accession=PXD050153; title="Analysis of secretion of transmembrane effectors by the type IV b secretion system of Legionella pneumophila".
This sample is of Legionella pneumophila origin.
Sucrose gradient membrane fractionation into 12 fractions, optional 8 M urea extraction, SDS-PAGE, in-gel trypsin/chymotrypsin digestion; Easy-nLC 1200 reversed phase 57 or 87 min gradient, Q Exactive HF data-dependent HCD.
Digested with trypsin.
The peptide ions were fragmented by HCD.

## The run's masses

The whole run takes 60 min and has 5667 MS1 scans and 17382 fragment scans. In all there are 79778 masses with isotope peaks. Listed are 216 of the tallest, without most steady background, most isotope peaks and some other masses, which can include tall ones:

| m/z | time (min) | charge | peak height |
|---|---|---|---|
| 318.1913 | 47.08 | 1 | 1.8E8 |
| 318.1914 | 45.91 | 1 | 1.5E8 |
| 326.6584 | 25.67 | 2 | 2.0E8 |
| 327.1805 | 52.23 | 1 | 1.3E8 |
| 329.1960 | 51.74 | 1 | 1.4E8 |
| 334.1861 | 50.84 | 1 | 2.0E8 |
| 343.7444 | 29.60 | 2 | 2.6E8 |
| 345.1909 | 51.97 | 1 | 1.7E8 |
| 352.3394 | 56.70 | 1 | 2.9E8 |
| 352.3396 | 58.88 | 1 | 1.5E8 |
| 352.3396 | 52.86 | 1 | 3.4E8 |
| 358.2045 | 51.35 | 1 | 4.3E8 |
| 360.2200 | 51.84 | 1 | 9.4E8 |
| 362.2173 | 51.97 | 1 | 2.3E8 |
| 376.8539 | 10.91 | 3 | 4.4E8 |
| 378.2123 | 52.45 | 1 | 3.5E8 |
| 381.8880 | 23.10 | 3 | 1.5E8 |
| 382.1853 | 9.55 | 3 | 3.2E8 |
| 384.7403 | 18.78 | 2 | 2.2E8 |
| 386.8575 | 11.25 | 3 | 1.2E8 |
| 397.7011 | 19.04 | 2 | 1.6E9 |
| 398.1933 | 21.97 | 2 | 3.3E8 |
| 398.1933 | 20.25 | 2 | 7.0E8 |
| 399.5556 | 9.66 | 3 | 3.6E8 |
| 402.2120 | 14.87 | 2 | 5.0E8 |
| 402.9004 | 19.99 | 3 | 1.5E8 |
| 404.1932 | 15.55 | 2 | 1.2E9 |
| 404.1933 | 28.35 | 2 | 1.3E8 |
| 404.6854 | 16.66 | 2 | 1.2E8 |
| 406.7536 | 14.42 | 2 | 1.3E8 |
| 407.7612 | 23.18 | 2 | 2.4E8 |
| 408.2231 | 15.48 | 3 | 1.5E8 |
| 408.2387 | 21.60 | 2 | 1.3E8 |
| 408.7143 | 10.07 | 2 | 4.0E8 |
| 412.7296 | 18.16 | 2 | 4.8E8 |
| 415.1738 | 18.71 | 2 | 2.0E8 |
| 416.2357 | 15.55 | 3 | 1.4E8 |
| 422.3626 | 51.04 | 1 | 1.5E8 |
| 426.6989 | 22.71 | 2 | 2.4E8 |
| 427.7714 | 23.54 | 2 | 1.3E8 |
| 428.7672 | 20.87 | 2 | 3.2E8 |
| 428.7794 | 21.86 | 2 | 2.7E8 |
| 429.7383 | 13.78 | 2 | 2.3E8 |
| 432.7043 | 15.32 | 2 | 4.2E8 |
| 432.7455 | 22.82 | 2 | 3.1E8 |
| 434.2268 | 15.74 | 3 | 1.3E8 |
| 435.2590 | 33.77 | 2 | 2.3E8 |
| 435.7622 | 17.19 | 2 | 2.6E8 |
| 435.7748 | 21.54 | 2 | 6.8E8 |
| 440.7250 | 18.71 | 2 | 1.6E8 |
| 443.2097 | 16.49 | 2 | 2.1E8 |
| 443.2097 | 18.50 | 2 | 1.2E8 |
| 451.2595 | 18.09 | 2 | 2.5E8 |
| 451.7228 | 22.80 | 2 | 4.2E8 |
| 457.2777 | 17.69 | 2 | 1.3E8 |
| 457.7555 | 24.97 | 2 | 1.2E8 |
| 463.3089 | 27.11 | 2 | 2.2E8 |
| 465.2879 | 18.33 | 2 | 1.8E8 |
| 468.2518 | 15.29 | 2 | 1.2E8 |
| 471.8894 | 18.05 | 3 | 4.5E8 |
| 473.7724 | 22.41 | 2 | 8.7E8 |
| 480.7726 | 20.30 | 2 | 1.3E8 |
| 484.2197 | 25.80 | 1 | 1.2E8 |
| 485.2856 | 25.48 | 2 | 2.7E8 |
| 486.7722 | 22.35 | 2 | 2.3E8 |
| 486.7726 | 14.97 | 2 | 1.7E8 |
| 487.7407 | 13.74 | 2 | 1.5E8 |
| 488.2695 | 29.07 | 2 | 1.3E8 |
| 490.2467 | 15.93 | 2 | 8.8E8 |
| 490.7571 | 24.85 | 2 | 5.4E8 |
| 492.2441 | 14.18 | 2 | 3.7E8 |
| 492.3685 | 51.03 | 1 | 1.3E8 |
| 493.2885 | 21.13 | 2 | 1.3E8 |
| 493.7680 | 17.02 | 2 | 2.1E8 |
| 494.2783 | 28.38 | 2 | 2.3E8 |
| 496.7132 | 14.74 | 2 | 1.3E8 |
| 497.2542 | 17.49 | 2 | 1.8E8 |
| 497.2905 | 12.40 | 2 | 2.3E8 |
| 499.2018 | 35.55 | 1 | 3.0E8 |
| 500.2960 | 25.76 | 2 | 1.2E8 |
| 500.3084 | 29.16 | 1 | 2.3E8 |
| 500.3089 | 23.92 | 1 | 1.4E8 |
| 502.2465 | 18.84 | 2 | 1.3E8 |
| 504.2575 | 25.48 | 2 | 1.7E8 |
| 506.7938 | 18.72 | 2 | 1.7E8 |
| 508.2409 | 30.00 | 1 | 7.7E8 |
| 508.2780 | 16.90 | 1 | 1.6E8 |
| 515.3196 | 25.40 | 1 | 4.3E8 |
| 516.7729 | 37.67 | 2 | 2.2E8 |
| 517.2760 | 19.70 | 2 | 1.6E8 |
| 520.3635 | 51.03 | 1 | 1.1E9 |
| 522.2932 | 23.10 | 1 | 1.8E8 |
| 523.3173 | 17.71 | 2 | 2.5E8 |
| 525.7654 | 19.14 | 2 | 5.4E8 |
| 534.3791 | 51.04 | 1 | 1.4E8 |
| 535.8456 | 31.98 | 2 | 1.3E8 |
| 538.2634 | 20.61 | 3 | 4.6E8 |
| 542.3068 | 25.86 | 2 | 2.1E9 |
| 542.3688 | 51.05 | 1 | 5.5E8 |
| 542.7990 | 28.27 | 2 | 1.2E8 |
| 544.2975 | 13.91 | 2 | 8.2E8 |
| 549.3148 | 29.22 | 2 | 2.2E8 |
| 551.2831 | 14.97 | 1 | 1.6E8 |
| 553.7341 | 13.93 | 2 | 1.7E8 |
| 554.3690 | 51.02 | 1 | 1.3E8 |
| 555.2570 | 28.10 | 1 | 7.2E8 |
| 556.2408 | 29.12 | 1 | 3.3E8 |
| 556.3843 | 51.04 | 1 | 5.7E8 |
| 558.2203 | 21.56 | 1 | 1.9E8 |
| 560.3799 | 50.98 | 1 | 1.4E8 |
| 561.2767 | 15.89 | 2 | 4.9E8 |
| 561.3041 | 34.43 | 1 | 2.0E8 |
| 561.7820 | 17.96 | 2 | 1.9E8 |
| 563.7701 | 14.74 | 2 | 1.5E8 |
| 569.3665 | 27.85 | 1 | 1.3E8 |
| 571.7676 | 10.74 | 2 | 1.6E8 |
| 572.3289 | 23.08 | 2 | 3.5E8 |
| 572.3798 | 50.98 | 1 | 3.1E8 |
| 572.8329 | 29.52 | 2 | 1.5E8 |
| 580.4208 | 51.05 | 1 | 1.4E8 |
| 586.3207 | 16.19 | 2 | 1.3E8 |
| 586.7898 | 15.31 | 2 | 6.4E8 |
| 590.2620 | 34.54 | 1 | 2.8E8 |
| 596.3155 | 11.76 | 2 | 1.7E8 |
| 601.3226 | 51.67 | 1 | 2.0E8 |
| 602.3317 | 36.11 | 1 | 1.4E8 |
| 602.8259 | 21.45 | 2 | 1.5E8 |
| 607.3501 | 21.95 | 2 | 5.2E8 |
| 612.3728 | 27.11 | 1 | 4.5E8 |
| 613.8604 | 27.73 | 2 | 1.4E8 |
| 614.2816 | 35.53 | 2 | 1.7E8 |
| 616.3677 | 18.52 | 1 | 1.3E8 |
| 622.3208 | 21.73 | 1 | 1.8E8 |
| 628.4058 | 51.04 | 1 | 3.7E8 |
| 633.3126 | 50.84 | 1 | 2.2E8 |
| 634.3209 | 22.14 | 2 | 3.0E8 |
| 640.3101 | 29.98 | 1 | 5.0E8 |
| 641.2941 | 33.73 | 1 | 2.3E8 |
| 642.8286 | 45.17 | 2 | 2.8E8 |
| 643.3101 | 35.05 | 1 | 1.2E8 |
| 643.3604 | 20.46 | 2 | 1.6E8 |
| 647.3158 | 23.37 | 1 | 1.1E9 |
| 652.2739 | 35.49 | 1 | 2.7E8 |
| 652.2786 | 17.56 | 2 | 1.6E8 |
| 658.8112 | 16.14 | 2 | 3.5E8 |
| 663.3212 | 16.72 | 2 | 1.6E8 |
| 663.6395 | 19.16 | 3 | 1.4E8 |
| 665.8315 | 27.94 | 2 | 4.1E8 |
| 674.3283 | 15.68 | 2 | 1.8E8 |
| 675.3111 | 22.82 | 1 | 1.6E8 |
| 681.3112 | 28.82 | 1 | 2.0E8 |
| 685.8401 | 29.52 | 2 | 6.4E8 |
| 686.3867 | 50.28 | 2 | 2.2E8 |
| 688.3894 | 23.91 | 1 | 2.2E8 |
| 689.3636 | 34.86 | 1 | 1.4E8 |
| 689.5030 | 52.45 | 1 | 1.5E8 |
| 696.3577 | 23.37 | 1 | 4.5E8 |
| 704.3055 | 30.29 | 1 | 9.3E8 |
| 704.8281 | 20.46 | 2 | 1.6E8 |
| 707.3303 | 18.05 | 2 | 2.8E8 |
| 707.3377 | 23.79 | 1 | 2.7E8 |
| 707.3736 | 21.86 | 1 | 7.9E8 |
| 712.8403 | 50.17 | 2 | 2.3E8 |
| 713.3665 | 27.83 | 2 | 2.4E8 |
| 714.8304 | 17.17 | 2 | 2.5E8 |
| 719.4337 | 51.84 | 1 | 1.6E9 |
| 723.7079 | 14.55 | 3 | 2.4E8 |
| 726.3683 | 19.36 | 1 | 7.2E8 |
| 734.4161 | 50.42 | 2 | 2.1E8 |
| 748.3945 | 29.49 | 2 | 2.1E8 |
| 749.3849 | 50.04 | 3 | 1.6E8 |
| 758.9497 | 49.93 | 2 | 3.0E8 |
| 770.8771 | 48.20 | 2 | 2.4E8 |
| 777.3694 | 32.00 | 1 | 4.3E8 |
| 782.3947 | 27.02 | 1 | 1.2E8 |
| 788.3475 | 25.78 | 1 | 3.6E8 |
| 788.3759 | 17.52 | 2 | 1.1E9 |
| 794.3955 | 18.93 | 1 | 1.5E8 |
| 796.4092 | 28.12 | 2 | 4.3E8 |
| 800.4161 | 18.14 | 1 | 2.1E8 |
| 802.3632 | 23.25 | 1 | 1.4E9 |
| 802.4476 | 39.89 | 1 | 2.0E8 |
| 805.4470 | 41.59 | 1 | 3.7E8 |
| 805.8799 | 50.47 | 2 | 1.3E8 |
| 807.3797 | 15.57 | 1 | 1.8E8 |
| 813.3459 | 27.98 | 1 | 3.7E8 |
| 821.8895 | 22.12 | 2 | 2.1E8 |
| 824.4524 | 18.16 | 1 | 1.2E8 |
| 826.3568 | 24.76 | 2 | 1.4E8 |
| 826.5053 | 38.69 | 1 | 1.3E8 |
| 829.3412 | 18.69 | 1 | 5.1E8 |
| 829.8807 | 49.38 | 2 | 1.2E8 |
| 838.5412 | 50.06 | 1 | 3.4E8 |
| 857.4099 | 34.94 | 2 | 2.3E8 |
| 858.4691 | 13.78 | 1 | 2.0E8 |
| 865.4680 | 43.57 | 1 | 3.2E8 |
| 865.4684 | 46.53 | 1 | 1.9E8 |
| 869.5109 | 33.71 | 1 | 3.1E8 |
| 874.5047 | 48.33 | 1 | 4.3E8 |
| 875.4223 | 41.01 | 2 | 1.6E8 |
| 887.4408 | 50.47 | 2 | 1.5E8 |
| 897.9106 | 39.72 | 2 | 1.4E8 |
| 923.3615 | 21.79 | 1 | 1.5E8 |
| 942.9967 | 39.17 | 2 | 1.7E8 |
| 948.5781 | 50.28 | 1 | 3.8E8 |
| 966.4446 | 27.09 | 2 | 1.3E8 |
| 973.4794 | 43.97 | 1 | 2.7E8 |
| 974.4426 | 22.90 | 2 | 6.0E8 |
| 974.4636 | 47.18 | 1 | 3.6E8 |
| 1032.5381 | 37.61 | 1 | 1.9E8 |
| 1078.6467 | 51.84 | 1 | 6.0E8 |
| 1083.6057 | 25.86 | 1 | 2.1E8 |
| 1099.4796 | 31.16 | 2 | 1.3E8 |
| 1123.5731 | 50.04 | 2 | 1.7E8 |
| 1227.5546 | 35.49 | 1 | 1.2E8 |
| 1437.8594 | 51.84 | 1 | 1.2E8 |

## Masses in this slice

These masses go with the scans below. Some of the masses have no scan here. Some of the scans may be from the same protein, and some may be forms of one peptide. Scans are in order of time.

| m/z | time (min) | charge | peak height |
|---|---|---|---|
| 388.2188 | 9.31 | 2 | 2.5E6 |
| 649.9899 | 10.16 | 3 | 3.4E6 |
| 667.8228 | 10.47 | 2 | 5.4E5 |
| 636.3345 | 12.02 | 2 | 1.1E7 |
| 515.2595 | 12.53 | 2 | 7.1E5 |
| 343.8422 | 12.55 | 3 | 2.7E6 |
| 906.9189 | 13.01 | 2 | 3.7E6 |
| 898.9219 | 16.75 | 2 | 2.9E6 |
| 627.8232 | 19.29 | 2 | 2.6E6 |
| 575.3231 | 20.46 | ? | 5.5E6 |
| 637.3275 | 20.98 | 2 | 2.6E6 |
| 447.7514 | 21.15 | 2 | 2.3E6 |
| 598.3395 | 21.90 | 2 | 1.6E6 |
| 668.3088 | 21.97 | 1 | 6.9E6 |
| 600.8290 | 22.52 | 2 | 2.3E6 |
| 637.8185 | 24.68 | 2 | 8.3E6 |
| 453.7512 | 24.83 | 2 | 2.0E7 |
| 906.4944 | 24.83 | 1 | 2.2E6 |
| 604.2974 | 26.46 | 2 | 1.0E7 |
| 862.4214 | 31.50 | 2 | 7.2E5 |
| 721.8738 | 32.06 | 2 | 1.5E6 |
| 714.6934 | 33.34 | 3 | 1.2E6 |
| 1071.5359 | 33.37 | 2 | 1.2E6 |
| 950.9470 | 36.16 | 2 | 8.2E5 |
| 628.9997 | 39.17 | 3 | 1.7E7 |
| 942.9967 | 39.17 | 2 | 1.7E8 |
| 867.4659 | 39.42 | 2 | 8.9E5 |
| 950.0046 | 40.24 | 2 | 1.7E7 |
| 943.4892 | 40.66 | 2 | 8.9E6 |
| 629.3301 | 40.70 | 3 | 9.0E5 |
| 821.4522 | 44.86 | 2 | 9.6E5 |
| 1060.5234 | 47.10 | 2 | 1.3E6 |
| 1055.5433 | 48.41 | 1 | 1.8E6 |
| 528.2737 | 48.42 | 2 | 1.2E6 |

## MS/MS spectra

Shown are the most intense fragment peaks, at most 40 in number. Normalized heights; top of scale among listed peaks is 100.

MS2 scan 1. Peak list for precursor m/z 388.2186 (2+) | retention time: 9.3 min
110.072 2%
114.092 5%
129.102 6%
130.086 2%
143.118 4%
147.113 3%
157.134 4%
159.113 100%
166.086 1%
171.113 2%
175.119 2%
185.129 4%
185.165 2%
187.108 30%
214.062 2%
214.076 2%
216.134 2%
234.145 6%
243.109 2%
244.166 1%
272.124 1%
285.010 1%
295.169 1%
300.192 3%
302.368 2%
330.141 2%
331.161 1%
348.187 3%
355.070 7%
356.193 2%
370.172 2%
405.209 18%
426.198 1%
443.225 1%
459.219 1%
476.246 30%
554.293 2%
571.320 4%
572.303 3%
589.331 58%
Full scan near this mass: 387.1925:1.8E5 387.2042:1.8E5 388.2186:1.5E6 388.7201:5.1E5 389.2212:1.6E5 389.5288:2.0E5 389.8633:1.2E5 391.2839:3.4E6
Peak identities: 129.102 y1-H2O, 130.086 y1-NH3, 147.113 y1, 157.134 int. LA-CO, 159.113 a2, 185.129 int. LA, 187.108 b2, 216.134 y2-H2O, 234.145 y2, 243.109 int. AGN, 295.169 y6^2, 300.192 b3, 330.141 int. AGNS, 331.161 y3-NH3, 348.187 y3, 356.193 int. LAGN, 405.209 y4, 459.219 y5-NH3, 476.246 y5, 571.320 y6-H2O, 572.303 y6-NH3, 589.331 y6
Assignment: SVLAGNSK
Estimated probability: 99%

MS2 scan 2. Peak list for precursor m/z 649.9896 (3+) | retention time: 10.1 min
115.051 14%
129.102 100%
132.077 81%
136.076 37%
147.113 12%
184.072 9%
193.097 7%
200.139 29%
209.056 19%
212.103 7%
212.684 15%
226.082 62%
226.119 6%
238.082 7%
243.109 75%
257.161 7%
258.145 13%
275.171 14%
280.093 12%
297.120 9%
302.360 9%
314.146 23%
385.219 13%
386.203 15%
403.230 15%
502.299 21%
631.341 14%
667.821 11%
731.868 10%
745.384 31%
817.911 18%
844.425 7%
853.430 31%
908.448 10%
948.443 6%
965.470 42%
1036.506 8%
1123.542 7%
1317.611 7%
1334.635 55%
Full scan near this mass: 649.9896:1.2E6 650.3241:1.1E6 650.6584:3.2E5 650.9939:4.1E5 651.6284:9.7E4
Peak identities: 129.102 y1-H2O, 136.076 immonium Y, 147.113 y1, 200.139 int. AK, 212.103 int. PN, 226.082 b2-NH3, 243.109 b2, 257.161 y2-H2O, 258.145 y2-NH3, 275.171 y2, 297.120 b3-NH3, 314.146 b3, 385.219 y3-H2O, 386.203 y3-NH3, 403.230 y3, 502.299 y4, 631.341 y5, 667.821 y12^2, 731.868 y13^2, 745.384 y6, 817.911 y15^2, 844.425 y16-H2O^2, 853.430 y16^2, 908.448 y7, 948.443 y8-NH3, 965.470 y8, 1036.506 y9, 1123.542 y10, 1317.611 b13, 1334.635 y12
Assignment: NQATAKPNSAGYNEVQQK
Estimated probability: 99%

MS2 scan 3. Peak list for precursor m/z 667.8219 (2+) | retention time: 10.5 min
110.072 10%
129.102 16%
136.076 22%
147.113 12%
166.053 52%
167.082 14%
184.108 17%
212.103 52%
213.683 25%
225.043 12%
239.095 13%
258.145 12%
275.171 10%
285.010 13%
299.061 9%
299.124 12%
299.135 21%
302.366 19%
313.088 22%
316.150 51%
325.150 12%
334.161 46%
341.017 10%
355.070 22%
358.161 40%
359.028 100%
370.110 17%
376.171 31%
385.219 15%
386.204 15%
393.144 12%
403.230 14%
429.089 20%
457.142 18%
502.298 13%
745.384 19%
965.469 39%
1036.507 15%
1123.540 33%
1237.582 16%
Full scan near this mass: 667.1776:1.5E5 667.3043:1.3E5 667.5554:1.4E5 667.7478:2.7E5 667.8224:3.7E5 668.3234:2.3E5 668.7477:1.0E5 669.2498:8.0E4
Compared with scan 2, the neutral mass is about 613.32 Da lighter. The peaks in common include scan 2's y1, y2, y3, y4, y6, y8, y9 and y10.
Peak identities: 129.102 y1-H2O, 136.076 immonium Y, 147.113 y1, 184.108 a2, 212.103 b2, 258.145 y2-NH3, 275.171 y2, 299.135 b3, 385.219 y3-H2O, 386.204 y3-NH3, 403.230 y3, 502.298 y4, 745.384 y6, 965.469 y8, 1036.507 y9, 1123.540 y10, 1237.582 y11
Assignment: PNSAGYNEVQQK
Estimated probability: 99%

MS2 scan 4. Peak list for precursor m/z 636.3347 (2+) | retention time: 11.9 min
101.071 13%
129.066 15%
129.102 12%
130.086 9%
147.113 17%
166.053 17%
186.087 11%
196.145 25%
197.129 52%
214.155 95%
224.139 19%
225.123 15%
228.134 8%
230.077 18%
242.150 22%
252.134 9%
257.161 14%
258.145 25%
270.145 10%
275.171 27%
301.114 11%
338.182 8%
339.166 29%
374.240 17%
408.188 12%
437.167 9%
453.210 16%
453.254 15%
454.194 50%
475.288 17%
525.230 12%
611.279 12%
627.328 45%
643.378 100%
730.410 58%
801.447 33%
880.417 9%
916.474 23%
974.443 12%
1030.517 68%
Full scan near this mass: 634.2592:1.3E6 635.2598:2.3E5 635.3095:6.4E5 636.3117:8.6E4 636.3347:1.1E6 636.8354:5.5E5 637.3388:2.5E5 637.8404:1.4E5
Peak identities: 101.071 a1, 129.102 y1-H2O, 130.086 y1-NH3, 147.113 y1, 214.155 a2, 224.139 b2-H2O, 225.123 b2-NH3, 228.134 int. IN, 230.077 int. ND, 242.150 b2, 252.134 int. PAT-H2O, 257.161 y2-H2O, 258.145 y2-NH3, 270.145 int. PAT, 275.171 y2, 301.114 int. NDA, 338.182 b3-H2O, 339.166 b3-NH3, 374.240 y3, 453.210 b4-H2O, 454.194 b4-NH3, 475.288 y4, 525.230 b5-NH3, 611.279 b6-H2O, 627.328 p-H2O^2, 643.378 y6, 730.410 y7, 801.447 y8, 880.417 b9-H2O, 916.474 y9, 1030.517 y10
Assignment: QINDASPATVQK
Estimated probability: 99%

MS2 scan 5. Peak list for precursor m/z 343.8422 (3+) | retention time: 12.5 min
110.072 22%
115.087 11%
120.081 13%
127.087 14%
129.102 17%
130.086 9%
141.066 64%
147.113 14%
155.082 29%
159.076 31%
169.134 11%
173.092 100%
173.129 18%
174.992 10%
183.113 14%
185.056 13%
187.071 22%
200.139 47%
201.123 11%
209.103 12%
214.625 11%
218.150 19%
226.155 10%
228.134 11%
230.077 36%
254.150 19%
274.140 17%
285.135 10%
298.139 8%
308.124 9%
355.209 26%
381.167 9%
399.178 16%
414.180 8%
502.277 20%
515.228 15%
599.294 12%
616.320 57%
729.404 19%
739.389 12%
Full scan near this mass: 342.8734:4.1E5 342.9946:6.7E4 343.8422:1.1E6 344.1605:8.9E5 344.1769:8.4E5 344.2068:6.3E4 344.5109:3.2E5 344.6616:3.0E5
Peak identities: 110.072 immonium H, 120.081 immonium F, 129.102 y1-H2O, 130.086 y1-NH3, 147.113 y1, 159.076 a2, 187.071 b2, 200.139 y2-H2O, 201.123 y2-NH3, 218.150 y2, 355.209 y3, 399.178 int. NFH, 502.277 y4, 599.294 y5-NH3, 616.320 y5, 729.404 y6
Assignment: ADNINFHAK
Estimated probability: 99%

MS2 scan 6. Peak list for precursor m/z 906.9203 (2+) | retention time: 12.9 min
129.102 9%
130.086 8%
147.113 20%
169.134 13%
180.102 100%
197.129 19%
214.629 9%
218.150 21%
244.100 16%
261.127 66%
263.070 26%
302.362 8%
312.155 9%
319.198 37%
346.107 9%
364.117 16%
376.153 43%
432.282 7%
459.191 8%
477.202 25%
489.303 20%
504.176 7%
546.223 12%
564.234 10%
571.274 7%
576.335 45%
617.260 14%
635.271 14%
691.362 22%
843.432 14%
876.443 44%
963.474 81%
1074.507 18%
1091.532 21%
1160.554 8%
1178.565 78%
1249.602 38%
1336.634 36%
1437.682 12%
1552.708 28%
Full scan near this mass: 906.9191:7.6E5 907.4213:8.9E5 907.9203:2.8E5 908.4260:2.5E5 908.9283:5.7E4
Peak identities: 129.102 y1-H2O, 130.086 y1-NH3, 147.113 y1, 197.129 b2-CH4SO, 218.150 y2, 261.127 b2, 263.070 int. M[+15.9949]D, 312.155 b3-CH4SO, 319.198 y3, 346.107 int. M[+15.9949]DT-H2O, 364.117 int. M[+15.9949]DT, 376.153 b3, 432.282 y4, 459.191 b4-H2O, 477.202 b4, 489.303 y5, 546.223 b5-H2O, 564.234 b5, 571.274 b6-CH4SO, 576.335 y6, 617.260 b6-H2O, 635.271 b6, 691.362 y7, 876.443 y9, 963.474 y10, 1074.507 y11-NH3, 1091.532 y11, 1160.554 y12-H2O, 1178.565 y12, 1249.602 y13, 1336.634 y14, 1437.682 y15, 1552.708 y16
Assignment: LM[+15.9949]DTSASQSGQDSGLTAK
Estimated probability: 99%

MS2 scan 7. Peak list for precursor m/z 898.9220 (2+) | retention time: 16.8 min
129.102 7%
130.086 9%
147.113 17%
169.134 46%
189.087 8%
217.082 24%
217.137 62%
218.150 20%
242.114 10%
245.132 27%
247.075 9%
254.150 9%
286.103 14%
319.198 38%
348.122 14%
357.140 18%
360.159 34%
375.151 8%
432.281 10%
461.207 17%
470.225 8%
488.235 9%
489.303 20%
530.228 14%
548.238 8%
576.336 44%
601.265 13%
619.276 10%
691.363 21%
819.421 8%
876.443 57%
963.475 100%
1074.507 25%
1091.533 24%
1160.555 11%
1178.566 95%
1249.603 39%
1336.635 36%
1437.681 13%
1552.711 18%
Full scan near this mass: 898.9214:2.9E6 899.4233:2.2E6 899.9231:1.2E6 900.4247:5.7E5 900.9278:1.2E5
Against scan 6, this peptide measures about 16.00 Da lighter. The peaks in common include scan 6's y9, y10, y11, y12, y13, y14, y15 and y16. Shifted by that mass: scan 6's b2 to 245.132, b3 to 360.159, b4 to 461.207, b5 to 548.238, b6 to 619.276.
Peak identities: 129.102 y1-H2O, 130.086 y1-NH3, 147.113 y1, 189.087 int. TS, 217.082 int. DT, 217.137 a2, 218.150 y2, 245.132 b2, 247.075 int. MD, 319.198 y3, 348.122 int. MDT, 360.159 b3, 375.151 int. DTSA, 432.281 y4, 461.207 b4, 489.303 y5, 530.228 b5-H2O, 548.238 b5, 576.336 y6, 601.265 b6-H2O, 619.276 b6, 691.363 y7, 819.421 y8, 876.443 y9, 963.475 y10, 1074.507 y11-NH3, 1091.533 y11, 1160.555 y12-H2O, 1178.566 y12, 1249.603 y13, 1336.635 y14, 1437.681 y15, 1552.711 y16
Assignment: LMDTSASQSGQDSGLTAK
Estimated probability: 99%

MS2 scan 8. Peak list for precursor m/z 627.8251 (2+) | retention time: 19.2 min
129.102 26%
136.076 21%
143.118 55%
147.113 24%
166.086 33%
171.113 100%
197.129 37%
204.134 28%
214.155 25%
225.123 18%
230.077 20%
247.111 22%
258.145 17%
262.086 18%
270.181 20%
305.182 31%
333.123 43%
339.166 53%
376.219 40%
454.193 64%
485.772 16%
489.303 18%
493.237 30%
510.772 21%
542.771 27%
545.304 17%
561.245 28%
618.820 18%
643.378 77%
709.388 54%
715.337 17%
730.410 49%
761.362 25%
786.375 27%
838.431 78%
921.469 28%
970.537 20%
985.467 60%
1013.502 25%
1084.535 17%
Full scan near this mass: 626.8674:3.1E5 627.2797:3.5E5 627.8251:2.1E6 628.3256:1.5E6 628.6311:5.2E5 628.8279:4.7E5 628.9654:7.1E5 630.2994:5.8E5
Against scan 4, the neutral mass is about 17.02 Da lighter. The peaks in common include that scan's y1, y6 and y7. Moved by the same mass: that scan's b2 to 225.123.
Peak identities: 129.102 y1-H2O, 147.113 y1, 197.129 a2, 225.123 b2, 258.145 y2-NH3, 339.166 b3, 454.193 b4, 618.820 p-H2O^2, 643.378 y6, 730.410 y7
Assignment: [-17.0265]-QINDASPATVQK
Estimated probability: 90%

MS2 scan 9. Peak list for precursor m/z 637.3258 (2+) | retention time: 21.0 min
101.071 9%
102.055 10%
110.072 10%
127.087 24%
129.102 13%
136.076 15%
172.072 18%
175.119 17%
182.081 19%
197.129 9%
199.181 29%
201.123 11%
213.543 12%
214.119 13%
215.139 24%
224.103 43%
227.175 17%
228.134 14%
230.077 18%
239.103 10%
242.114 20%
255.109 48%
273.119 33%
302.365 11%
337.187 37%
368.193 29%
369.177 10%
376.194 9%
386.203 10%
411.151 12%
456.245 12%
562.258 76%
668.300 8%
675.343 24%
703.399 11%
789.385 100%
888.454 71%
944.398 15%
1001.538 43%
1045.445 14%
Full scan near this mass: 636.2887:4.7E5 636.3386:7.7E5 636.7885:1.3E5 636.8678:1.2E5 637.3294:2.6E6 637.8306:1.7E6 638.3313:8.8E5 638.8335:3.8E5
Peak identities: 102.055 immonium E, 172.072 b2, 175.119 y1, 197.129 int. TL-H2O, 214.119 int. VN, 215.139 int. TL, 228.134 int. NI, 255.109 b3-H2O, 273.119 b3, 368.193 b4-H2O, 369.177 b4-NH3, 376.194 y3, 386.203 b4, 562.258 y5, 675.343 y6, 789.385 y7, 888.454 y8, 1001.538 y9
Assignment: NGTLVNIGENSR
Estimated probability: 90%

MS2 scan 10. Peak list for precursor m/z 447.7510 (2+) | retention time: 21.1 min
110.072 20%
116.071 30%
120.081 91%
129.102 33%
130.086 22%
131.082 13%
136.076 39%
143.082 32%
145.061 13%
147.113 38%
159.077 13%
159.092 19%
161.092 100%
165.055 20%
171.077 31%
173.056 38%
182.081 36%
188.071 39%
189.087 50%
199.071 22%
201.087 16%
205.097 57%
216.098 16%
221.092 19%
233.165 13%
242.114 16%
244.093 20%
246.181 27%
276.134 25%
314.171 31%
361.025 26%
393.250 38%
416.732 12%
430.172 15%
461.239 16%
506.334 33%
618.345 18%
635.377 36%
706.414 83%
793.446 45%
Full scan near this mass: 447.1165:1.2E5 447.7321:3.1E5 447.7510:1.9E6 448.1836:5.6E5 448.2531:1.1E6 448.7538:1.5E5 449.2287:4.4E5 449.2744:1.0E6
Peak identities: 120.081 immonium F, 129.102 y1-H2O, 130.086 y1-NH3, 131.082 int. SA-CO, 147.113 y1, 159.077 int. SA, 161.092 a2, 171.077 b2-H2O, 189.087 b2, 201.087 int. AE, 242.114 b3-H2O, 246.181 y2, 314.171 int. AEI, 393.250 y3, 461.239 int. AEIF, 506.334 y4, 618.345 y5-NH3, 635.377 y5, 706.414 y6, 793.446 y7
Assignment: TSAEIFVK
Estimated probability: 99%

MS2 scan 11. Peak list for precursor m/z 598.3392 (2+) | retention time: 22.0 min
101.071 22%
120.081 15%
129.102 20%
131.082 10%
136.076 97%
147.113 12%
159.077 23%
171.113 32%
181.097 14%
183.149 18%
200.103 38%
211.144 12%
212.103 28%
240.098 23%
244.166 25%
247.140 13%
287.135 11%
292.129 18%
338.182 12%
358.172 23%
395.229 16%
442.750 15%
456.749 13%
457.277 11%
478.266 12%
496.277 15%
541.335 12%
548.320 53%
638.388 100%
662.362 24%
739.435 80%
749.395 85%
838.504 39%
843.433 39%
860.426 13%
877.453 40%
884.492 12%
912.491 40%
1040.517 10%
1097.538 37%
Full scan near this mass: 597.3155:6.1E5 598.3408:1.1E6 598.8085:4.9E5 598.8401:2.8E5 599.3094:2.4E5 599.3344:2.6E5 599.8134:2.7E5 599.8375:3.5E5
Peak identities: 101.071 immonium Q, 129.102 y1-H2O, 131.082 a2, 147.113 y1, 159.077 b2, 212.103 b3-H2O, 244.166 y2, 287.135 int. SAQ, 358.172 b4, 395.229 int. VTPP, 541.335 y5, 638.388 y6, 739.435 y7, 838.504 y8
Assignment: ASAQVTPPSLPK
Estimated probability: 99%

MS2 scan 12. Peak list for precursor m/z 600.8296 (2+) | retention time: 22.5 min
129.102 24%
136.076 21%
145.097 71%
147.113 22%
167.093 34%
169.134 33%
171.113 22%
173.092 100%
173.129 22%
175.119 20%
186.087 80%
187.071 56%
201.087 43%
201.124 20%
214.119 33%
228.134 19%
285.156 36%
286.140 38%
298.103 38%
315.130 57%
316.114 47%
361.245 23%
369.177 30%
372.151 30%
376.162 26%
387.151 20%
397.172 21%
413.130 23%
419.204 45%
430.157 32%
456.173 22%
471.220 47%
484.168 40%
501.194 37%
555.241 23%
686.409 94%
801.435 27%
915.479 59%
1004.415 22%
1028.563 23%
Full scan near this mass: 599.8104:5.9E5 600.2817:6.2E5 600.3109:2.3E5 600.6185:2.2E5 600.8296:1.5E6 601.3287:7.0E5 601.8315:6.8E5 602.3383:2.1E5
Peak identities: 129.102 y1-H2O, 145.097 a2, 147.113 y1, 173.092 b2, 361.245 y3, 456.173 int. NDPE, 686.409 y6, 801.435 y7, 915.479 y8, 1028.563 y9
Assignment: TAINDPEVTLK
Estimated probability: 99%

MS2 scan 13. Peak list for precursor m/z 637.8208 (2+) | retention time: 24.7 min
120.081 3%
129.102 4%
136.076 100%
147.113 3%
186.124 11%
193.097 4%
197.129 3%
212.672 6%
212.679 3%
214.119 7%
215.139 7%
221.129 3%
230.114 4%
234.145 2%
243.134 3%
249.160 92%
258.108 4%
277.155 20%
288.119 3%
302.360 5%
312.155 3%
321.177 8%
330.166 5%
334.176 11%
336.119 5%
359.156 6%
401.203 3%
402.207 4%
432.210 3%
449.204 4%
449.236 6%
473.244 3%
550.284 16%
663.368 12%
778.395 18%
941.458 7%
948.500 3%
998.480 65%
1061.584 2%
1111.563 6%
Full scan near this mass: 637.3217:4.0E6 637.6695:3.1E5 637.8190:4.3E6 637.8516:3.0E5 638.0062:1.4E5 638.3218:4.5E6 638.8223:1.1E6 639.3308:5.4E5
Peak identities: 129.102 y1-H2O, 136.076 immonium Y, 147.113 y1, 197.129 int. IT-H2O, 215.139 int. IT, 230.114 int. TQ, 234.145 y2, 249.160 a2, 277.155 b2, 312.155 int. DIT-H2O, 321.177 y3, 330.166 int. DIT, 334.176 b3, 336.119 int. GYD, 432.210 y4-NH3, 449.204 int. LGYD, 449.236 y4, 550.284 y5, 663.368 y6, 778.395 y7, 941.458 y8, 998.480 y9, 1111.563 y10
Assignment: YLGYDITQSSK
Estimated probability: 99%

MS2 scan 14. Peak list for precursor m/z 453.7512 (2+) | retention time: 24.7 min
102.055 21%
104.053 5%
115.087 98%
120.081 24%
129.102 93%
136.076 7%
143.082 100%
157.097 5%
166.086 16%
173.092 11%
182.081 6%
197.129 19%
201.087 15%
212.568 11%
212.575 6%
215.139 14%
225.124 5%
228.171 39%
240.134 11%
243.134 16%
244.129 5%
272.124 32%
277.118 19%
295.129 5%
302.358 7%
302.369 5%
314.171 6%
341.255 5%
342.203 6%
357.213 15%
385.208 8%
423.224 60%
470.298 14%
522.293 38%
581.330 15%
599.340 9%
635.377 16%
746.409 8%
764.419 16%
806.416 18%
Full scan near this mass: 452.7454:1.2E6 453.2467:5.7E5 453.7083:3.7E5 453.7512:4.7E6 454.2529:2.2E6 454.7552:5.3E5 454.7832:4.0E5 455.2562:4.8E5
Peak identities: 102.055 immonium E, 115.087 a2, 120.081 immonium F, 143.082 b2, 166.086 y1, 173.092 int. AE-CO, 201.087 int. AE, 215.139 int. EI-CO, 225.124 int. EI-H2O, 228.171 int. VK, 243.134 int. EI, 244.129 a3, 272.124 b3, 277.118 y2-H2O, 295.129 y2, 314.171 int. AEI, 341.255 int. IVK, 342.203 int. EIV, 357.213 a4, 385.208 b4, 423.224 y3, 470.298 int. EIVK, 522.293 y4, 635.377 y5, 746.409 y6-H2O, 764.419 y6
Assignment: AAEIVKEF
Estimated probability: 99%

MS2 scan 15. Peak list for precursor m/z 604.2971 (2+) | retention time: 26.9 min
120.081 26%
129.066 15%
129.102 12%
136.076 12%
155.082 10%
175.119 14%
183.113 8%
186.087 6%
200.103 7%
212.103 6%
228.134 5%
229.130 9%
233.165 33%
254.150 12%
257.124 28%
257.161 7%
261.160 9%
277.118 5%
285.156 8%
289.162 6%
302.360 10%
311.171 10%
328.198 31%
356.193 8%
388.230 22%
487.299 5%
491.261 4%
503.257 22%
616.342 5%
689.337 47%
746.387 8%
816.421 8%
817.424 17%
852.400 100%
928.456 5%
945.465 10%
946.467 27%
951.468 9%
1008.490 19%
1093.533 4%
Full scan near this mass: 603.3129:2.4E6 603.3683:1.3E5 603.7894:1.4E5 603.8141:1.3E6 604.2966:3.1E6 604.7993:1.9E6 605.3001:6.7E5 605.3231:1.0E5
Peak identities: 129.066 b2, 136.076 immonium Y, 175.119 y1, 186.087 int. GAG, 200.103 b3, 228.134 int. AGV, 229.130 a4, 257.124 b4, 285.156 int. GAGV, 289.162 y2, 328.198 a5, 356.193 b5, 388.230 y3, 503.257 y4, 689.337 y5, 852.400 y6, 951.468 y7, 1008.490 y8
Assignment: AGAGVYWDVNR
Estimated probability: 99%

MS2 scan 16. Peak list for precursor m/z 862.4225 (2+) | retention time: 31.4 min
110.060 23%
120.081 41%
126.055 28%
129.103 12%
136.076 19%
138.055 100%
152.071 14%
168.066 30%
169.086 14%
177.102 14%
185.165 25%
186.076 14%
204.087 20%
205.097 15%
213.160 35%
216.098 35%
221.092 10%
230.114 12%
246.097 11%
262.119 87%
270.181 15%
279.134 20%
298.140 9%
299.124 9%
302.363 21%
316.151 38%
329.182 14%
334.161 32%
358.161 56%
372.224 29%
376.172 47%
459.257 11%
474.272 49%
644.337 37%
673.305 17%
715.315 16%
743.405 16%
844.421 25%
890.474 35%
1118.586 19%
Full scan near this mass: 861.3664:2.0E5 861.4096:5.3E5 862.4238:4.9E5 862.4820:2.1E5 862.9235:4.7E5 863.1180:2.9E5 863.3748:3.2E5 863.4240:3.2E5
Peak identities: 120.081 immonium F, 129.103 y1-H2O, 372.224 y3, 459.257 y4, 644.337 y7, 743.405 y8, 890.474 y9, 1118.586 y11
Assignment: AGFSNEDIFVGGASPQK
Estimated probability: 90%

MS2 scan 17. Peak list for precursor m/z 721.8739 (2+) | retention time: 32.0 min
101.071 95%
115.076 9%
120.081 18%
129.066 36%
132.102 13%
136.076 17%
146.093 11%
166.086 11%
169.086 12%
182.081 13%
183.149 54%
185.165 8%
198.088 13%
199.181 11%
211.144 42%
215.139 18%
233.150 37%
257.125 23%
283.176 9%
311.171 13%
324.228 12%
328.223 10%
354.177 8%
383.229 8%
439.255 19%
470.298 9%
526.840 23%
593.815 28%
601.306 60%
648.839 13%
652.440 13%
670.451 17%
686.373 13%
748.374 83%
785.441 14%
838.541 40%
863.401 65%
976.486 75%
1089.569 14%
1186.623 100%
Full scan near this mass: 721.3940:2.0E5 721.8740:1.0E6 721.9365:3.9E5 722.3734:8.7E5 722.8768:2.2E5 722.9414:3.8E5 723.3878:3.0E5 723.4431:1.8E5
Peak identities: 101.071 a2, 120.081 immonium F, 129.066 b2, 183.149 int. PI-CO, 211.144 int. PI, 257.125 b3, 324.228 int. PIL, 354.177 b4, 439.255 int. PILD, 593.815 y11^2, 601.306 y6, 648.839 y12-H2O^2, 748.374 y7, 863.401 y8, 976.486 y9, 1089.569 y10, 1186.623 y11
Assignment: GAQPILDFPNTGGR
Estimated probability: 99%

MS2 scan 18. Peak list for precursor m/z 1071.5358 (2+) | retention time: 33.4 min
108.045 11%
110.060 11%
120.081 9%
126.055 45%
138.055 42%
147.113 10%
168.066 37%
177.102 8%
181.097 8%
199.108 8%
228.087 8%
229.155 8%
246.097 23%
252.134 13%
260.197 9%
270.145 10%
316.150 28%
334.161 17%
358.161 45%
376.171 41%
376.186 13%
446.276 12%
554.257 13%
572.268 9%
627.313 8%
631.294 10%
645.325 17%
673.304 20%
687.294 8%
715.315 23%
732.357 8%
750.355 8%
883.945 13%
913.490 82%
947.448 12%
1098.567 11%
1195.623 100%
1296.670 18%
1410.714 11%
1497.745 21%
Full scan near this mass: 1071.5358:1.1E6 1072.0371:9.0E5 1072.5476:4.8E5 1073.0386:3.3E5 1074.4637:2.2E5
Peak identities: 120.081 immonium F, 147.113 y1, 181.097 int. PT-H2O, 199.108 int. PT, 252.134 int. PTA-H2O, 260.197 y2, 270.145 int. PTA, 376.186 b3, 446.276 y3, 572.268 int. PTASNT, 627.313 b6-H2O, 645.325 b6, 732.357 b7, 883.945 y16^2, 913.490 y7, 947.448 b9, 1098.567 y9, 1195.623 y10, 1296.670 y11, 1410.714 y12, 1497.745 y13
Assignment: LFDPTASNTPGQPNQQWIK
Estimated probability: 99%

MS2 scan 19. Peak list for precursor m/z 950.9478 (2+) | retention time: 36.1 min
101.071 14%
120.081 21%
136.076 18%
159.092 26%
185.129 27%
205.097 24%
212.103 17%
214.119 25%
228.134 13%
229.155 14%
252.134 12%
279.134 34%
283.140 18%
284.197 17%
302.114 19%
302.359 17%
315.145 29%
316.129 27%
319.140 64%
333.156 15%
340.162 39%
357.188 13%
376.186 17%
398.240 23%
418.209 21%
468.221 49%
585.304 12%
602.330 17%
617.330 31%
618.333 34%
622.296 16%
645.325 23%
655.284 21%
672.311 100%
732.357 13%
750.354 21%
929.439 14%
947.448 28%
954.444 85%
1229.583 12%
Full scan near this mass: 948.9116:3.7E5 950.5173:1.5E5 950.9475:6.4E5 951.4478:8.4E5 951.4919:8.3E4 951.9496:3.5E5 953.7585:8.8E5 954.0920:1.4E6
Against scan 18, this peptide measures about 241.18 Da lighter. The peaks in common include that scan's b3, b6, b7 and b9. Moved by the same mass: that scan's y3 to 205.097 (y1 here), y7 to 672.311 (y5 here), y10 to 954.444 (y8 here).
Peak identities: 101.071 immonium Q, 120.081 immonium F, 159.092 immonium W, 205.097 y1, 212.103 int. PN, 283.140 int. PGQ, 315.145 y2-H2O, 316.129 y2-NH3, 333.156 y2, 340.162 int. QPN, 376.186 b3, 468.221 int. QPNQ, 617.330 a6, 622.296 int. PGQPNQ, 645.325 b6, 655.284 y5-NH3, 672.311 y5, 732.357 b7, 929.439 b9-H2O, 947.448 b9, 954.444 y8, 1229.583 b12
Assignment: LFDPTASNTPGQPNQQW
Estimated probability: 90%

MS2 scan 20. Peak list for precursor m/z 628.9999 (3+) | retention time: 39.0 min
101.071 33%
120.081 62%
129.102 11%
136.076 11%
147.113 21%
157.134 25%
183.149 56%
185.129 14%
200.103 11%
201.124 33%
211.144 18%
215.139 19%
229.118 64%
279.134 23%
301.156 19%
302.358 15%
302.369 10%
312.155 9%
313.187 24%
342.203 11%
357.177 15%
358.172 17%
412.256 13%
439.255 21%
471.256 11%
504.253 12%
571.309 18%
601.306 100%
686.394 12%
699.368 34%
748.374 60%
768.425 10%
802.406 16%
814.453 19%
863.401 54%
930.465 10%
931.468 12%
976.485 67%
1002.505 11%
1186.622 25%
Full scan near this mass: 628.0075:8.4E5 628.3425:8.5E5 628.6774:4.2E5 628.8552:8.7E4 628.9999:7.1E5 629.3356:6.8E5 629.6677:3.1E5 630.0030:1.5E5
Compared with scan 17, the neutral mass is about 442.24 Da heavier. Shared peaks include scan 17's y6, y7, y8, y9 and y11. Shifted by that mass: scan 17's b2 to 571.309 (b6 here), b3 to 699.368 (b7 here).
Peak identities: 101.071 immonium Q, 120.081 immonium F, 183.149 int. PI-CO, 200.103 int. AQ, 201.124 a2, 211.144 int. PI, 215.139 int. IT, 229.118 b2, 301.156 y6^2, 342.203 b3, 358.172 int. TGAQ, 439.255 int. PILD, 504.253 y5, 571.309 b6, 601.306 y6, 699.368 b7, 748.374 y7, 863.401 y8, 976.485 y9, 1186.622 y11
Assignment: VEITGAQPILDFPNTGGR
Estimated probability: 99%
Likely co-fragmented peptide: ALQVLQDLAQDNQNAIK/3 at m/z 628.01, with 147.113 y1, 185.129 b2, 313.187 b3, 412.256 b4, 768.425 b7, 802.406 y7, 930.465 y8

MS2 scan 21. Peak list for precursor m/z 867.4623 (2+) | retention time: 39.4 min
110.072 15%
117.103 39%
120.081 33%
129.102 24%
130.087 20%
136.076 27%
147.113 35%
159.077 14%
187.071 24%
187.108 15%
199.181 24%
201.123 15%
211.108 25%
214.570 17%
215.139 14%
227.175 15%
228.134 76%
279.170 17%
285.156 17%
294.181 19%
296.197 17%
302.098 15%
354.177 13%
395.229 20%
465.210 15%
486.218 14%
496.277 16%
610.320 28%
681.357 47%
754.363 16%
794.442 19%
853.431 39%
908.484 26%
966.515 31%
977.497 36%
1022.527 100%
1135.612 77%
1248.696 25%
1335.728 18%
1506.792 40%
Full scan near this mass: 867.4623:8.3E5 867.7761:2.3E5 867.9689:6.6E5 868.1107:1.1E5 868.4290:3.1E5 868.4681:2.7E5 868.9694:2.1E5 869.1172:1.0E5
Peak identities: 120.081 immonium F, 129.102 y1-H2O, 130.087 y1-NH3, 147.113 y1, 199.181 int. LI-CO, 201.123 int. SL, 211.108 b2-NH3, 227.175 int. LI, 228.134 b2, 285.156 b3, 294.181 y2, 395.229 y3, 496.277 y4, 610.320 y5, 681.357 y6, 794.442 y7, 908.484 y8, 1022.527 y9, 1135.612 y10, 1248.696 y11, 1335.728 y12, 1506.792 y14
Assignment: VQGNSLINNLANTTFK
Estimated probability: 99%

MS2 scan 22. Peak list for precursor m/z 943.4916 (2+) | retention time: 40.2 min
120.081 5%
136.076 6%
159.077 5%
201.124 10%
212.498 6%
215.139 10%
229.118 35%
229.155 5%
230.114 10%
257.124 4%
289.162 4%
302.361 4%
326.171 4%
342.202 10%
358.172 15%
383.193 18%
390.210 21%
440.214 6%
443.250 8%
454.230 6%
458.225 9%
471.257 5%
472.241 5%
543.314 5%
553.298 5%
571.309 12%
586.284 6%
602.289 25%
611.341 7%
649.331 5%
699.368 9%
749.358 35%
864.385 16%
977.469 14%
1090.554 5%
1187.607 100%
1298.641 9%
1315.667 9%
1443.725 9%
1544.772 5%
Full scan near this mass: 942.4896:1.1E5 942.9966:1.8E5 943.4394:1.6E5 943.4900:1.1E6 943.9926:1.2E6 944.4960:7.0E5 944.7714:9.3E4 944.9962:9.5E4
Compared with scan 20, this peptide measures about 0.99 Da heavier. Shared peaks include scan 20's b2, b3, b6 and b7. Shifted by that mass: scan 20's y6 to 602.289, y7 to 749.358, y8 to 864.385, y9 to 977.469, y11 to 1187.607.
Peak identities: 120.081 immonium F, 159.077 int. TG, 201.124 a2, 215.139 int. IT, 229.118 b2, 230.114 int. TGA, 257.124 int. GAQ, 289.162 y3, 342.202 b3, 358.172 int. TGAQ, 390.210 y4, 443.250 b4, 543.314 a6, 553.298 b6-H2O, 571.309 b6, 602.289 y6, 649.331 y12-H2O^2, 699.368 b7, 749.358 y7, 864.385 y8, 977.469 y9, 1090.554 y10, 1187.607 y11, 1298.641 y12-NH3, 1315.667 y12, 1443.725 y14, 1544.772 y15
Assignment: VEITGAQPILDFPN[+0.9840]TGGR
Estimated probability: 98%

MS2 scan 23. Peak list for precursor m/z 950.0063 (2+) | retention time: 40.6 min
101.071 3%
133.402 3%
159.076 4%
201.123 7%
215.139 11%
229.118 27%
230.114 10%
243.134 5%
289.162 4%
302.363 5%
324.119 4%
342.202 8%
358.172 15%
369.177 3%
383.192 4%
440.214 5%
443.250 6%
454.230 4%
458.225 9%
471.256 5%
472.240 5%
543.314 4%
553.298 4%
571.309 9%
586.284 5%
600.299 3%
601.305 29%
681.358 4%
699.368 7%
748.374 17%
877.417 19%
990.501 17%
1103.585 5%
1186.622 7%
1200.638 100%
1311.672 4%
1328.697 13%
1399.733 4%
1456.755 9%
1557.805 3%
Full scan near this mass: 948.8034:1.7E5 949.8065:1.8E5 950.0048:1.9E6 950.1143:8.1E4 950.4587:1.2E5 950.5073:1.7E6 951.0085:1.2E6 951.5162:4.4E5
Peak identities: -
Assignment: unassigned

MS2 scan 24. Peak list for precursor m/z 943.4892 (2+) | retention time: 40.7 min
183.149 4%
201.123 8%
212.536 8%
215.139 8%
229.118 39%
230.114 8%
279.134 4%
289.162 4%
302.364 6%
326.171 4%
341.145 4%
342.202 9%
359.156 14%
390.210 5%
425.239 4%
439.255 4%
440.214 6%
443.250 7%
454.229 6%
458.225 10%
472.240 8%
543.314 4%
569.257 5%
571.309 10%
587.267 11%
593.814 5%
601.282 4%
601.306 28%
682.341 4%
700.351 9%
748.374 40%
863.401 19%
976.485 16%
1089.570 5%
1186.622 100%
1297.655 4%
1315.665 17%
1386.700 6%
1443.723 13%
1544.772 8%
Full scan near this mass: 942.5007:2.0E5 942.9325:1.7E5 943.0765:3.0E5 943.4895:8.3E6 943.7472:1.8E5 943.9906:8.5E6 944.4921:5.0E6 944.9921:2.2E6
Same precursor as scan 22. A modification may sit on another residue here, which would move the fragments between the two sites. The peaks in common include scan 22's b3, b4, b6, y3, y4, y12, y14 and y15.
Peak identities: 201.123 a2, 215.139 int. IT, 229.118 b2, 230.114 int. TGA, 289.162 y3, 342.202 b3, 359.156 int. TGAQ[+0.9840], 390.210 y4, 425.239 b4-H2O, 439.255 int. PILD, 443.250 b4, 543.314 a6, 571.309 b6, 593.814 y11^2, 601.306 y6, 682.341 b7-H2O, 700.351 b7, 748.374 y7, 863.401 y8, 976.485 y9, 1089.570 y10, 1186.622 y11, 1297.655 y12-H2O, 1315.665 y12, 1386.700 y13, 1443.723 y14, 1544.772 y15
Assignment: VEITGAQ[+0.9840]PILDFPNTGGR
Estimated probability: 99%

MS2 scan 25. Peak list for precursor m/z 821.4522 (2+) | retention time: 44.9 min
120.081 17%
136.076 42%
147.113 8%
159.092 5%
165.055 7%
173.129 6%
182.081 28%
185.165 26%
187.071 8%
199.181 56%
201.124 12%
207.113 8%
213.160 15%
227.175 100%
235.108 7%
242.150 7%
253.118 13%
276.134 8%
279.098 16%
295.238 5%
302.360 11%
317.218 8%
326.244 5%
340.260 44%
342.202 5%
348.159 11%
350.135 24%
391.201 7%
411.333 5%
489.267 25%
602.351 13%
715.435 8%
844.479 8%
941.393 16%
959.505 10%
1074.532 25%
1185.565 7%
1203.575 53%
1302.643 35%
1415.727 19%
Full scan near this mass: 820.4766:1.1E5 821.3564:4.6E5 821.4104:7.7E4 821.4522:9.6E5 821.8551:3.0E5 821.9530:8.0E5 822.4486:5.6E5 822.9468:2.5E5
Peak identities: 147.113 y1, 185.165 int. LV-CO, 187.071 int. DA, 199.181 a2, 213.160 int. LV, 227.175 b2, 317.218 y3, 326.244 int. LLV, 340.260 b3, 342.202 int. LVE, 489.267 y5, 602.351 y6, 715.435 y7, 844.479 y8, 959.505 y9, 1074.532 y10, 1185.565 y11-H2O, 1203.575 y11, 1302.643 y12, 1415.727 y13
Assignment: LLLVEDDELLGDAVK
Estimated probability: 99%

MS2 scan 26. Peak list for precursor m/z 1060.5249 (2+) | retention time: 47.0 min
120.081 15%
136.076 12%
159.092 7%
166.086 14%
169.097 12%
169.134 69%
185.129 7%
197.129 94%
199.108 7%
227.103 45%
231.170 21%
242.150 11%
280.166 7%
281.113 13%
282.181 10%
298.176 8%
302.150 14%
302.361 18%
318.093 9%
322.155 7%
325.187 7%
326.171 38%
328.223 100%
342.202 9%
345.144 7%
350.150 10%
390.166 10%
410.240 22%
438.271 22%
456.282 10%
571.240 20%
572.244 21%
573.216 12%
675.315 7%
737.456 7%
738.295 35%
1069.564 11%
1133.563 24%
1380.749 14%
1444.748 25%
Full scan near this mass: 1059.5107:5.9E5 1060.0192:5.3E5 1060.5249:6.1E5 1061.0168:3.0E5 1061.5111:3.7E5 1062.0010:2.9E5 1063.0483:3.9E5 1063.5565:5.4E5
Peak identities: -
Assignment: no peptide assigned

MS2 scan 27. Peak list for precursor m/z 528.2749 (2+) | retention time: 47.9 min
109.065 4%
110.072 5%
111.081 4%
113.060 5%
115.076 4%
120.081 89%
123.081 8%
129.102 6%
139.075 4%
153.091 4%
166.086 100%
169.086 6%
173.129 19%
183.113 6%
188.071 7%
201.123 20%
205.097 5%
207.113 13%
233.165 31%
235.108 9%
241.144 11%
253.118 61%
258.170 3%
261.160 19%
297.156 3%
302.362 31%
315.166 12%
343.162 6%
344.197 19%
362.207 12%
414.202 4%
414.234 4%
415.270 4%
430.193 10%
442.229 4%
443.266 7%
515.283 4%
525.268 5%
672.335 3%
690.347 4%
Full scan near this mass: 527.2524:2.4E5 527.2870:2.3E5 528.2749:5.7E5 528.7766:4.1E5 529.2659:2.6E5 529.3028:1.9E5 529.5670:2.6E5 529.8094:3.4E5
Peak identities: 120.081 immonium F, 166.086 y1, 173.129 int. TV-CO, 183.113 int. TV-H2O, 201.123 int. TV, 233.165 a2, 235.108 y2-H2O, 253.118 y2, 261.160 b2, 315.166 int. TVGG, 343.162 int. GGDI, 344.197 b3-H2O, 362.207 b3, 443.266 b4-H2O, 672.335 b7-H2O, 690.347 b7
Assignment: FITVGGDISF
Estimated probability: 99%

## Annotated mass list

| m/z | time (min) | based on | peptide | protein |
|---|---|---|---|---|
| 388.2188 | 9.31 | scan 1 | SVLAGNSK | Lpg1974 family pore-forming outer membrane protein (A0AAP3HGA8) |
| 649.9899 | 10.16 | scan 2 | NQATAKPNSAGYNEVQQK | icmX |
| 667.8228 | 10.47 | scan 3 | PNSAGYNEVQQK | icmX |
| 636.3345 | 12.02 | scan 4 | QINDASPATVQK | icmX |
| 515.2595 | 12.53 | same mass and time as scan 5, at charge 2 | ADNINFHAK | Lpg1974 family pore-forming outer membrane protein (A0AAP3HGA8) |
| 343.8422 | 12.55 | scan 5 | ADNINFHAK | Lpg1974 family pore-forming outer membrane protein (A0AAP3HGA8) |
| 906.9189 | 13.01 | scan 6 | LM[+15.9949]DTSASQSGQDSGLTAK | icmX |
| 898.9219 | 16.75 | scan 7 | LMDTSASQSGQDSGLTAK | icmX |
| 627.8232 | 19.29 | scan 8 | [-17.0265]-QINDASPATVQK | icmX |
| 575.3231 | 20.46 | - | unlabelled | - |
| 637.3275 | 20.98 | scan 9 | NGTLVNIGENSR | FecR domain-containing protein (A0AAN5PXK8) |
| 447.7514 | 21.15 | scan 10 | TSAEIFVK | FecR domain-containing protein (A0AAN5PXK8) |
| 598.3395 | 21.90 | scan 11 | ASAQVTPPSLPK | icmX |
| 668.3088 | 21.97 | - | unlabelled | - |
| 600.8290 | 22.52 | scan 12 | TAINDPEVTLK | M20/M25/M40 family metallo-hydrolase (A0AAN5PGR4) |
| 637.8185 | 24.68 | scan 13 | YLGYDITQSSK | icmX |
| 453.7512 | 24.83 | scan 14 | AAEIVKEF | Lpg1974 family pore-forming outer membrane protein (A0AAP3HGA8) |
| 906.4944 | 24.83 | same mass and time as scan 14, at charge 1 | AAEIVKEF | Lpg1974 family pore-forming outer membrane protein (A0AAP3HGA8) |
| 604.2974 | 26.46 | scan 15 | AGAGVYWDVNR | Lpg1974 family pore-forming outer membrane protein (A0AAP3HGA8) |
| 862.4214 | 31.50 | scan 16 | AGFSNEDIFVGGASPQK | M20/M25/M40 family metallo-hydrolase (A0AAN5PGR4) |
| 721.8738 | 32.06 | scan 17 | GAQPILDFPNTGGR | Lpg1974 family pore-forming outer membrane protein (A0AAP3HGA8) |
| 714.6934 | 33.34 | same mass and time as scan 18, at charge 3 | LFDPTASNTPGQPNQQWIK | icmX |
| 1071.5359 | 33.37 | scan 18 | LFDPTASNTPGQPNQQWIK | icmX |
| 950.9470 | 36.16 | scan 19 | LFDPTASNTPGQPNQQW | icmX |
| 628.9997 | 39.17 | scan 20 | VEITGAQPILDFPNTGGR | Lpg1974 family pore-forming outer membrane protein (A0AAP3HGA8) |
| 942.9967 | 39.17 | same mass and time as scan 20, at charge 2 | VEITGAQPILDFPNTGGR | Lpg1974 family pore-forming outer membrane protein (A0AAP3HGA8) |
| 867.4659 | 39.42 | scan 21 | VQGNSLINNLANTTFK | icmX |
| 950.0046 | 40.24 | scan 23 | unlabelled | - |
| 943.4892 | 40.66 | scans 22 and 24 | VEITGAQ[+0.9840]PILDFPNTGGR | Lpg1974 family pore-forming outer membrane protein (A0AAP3HGA8) |
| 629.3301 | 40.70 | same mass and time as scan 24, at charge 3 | VEITGAQ[+0.9840]PILDFPNTGGR | Lpg1974 family pore-forming outer membrane protein (A0AAP3HGA8) |
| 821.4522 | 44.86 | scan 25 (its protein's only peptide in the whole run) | LLLVEDDELLGDAVK | Response regulator (A0A0C9NUL1) (rests on one peptide) |
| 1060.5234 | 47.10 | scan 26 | unlabelled | - |
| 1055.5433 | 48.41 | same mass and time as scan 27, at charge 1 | FITVGGDISF | Lpg1974 family pore-forming outer membrane protein (A0AAP3HGA8) |
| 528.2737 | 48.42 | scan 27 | FITVGGDISF | Lpg1974 family pore-forming outer membrane protein (A0AAP3HGA8) |

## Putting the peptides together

- Scans 1, 5, 14, 15, 17, 20, 22, 24 and 27: 7 peptides of Lpg1974 family pore-forming outer membrane protein (O6C86_10850, A0AAP3HGA8). These scans cover residues 176-183, 205-213, 221-249 and 256-273 of its 356 residues.
- Scans 2, 3, 4, 6, 7, 8, 11, 13, 18, 19 and 21: 9 peptides of IcmX (IcmY) (icmX, Q5ZS30). These scans cover residues 49-59, 106-121, 253-270, 283-294, 303-320 and 383-413 of its 466 residues.
- Scans 9 and 10: 2 peptides of FecR domain-containing protein (JBK99_00975, A0AAN5PXK8). These scans cover residues 68-79 and 127-134 of its 262 residues.
- Scans 12 and 16: 2 peptides of M20/M25/M40 family metallo-hydrolase (JBJ86_07035, A0AAN5PGR4). These scans cover residues 75-91 and 364-374 of its 475 residues.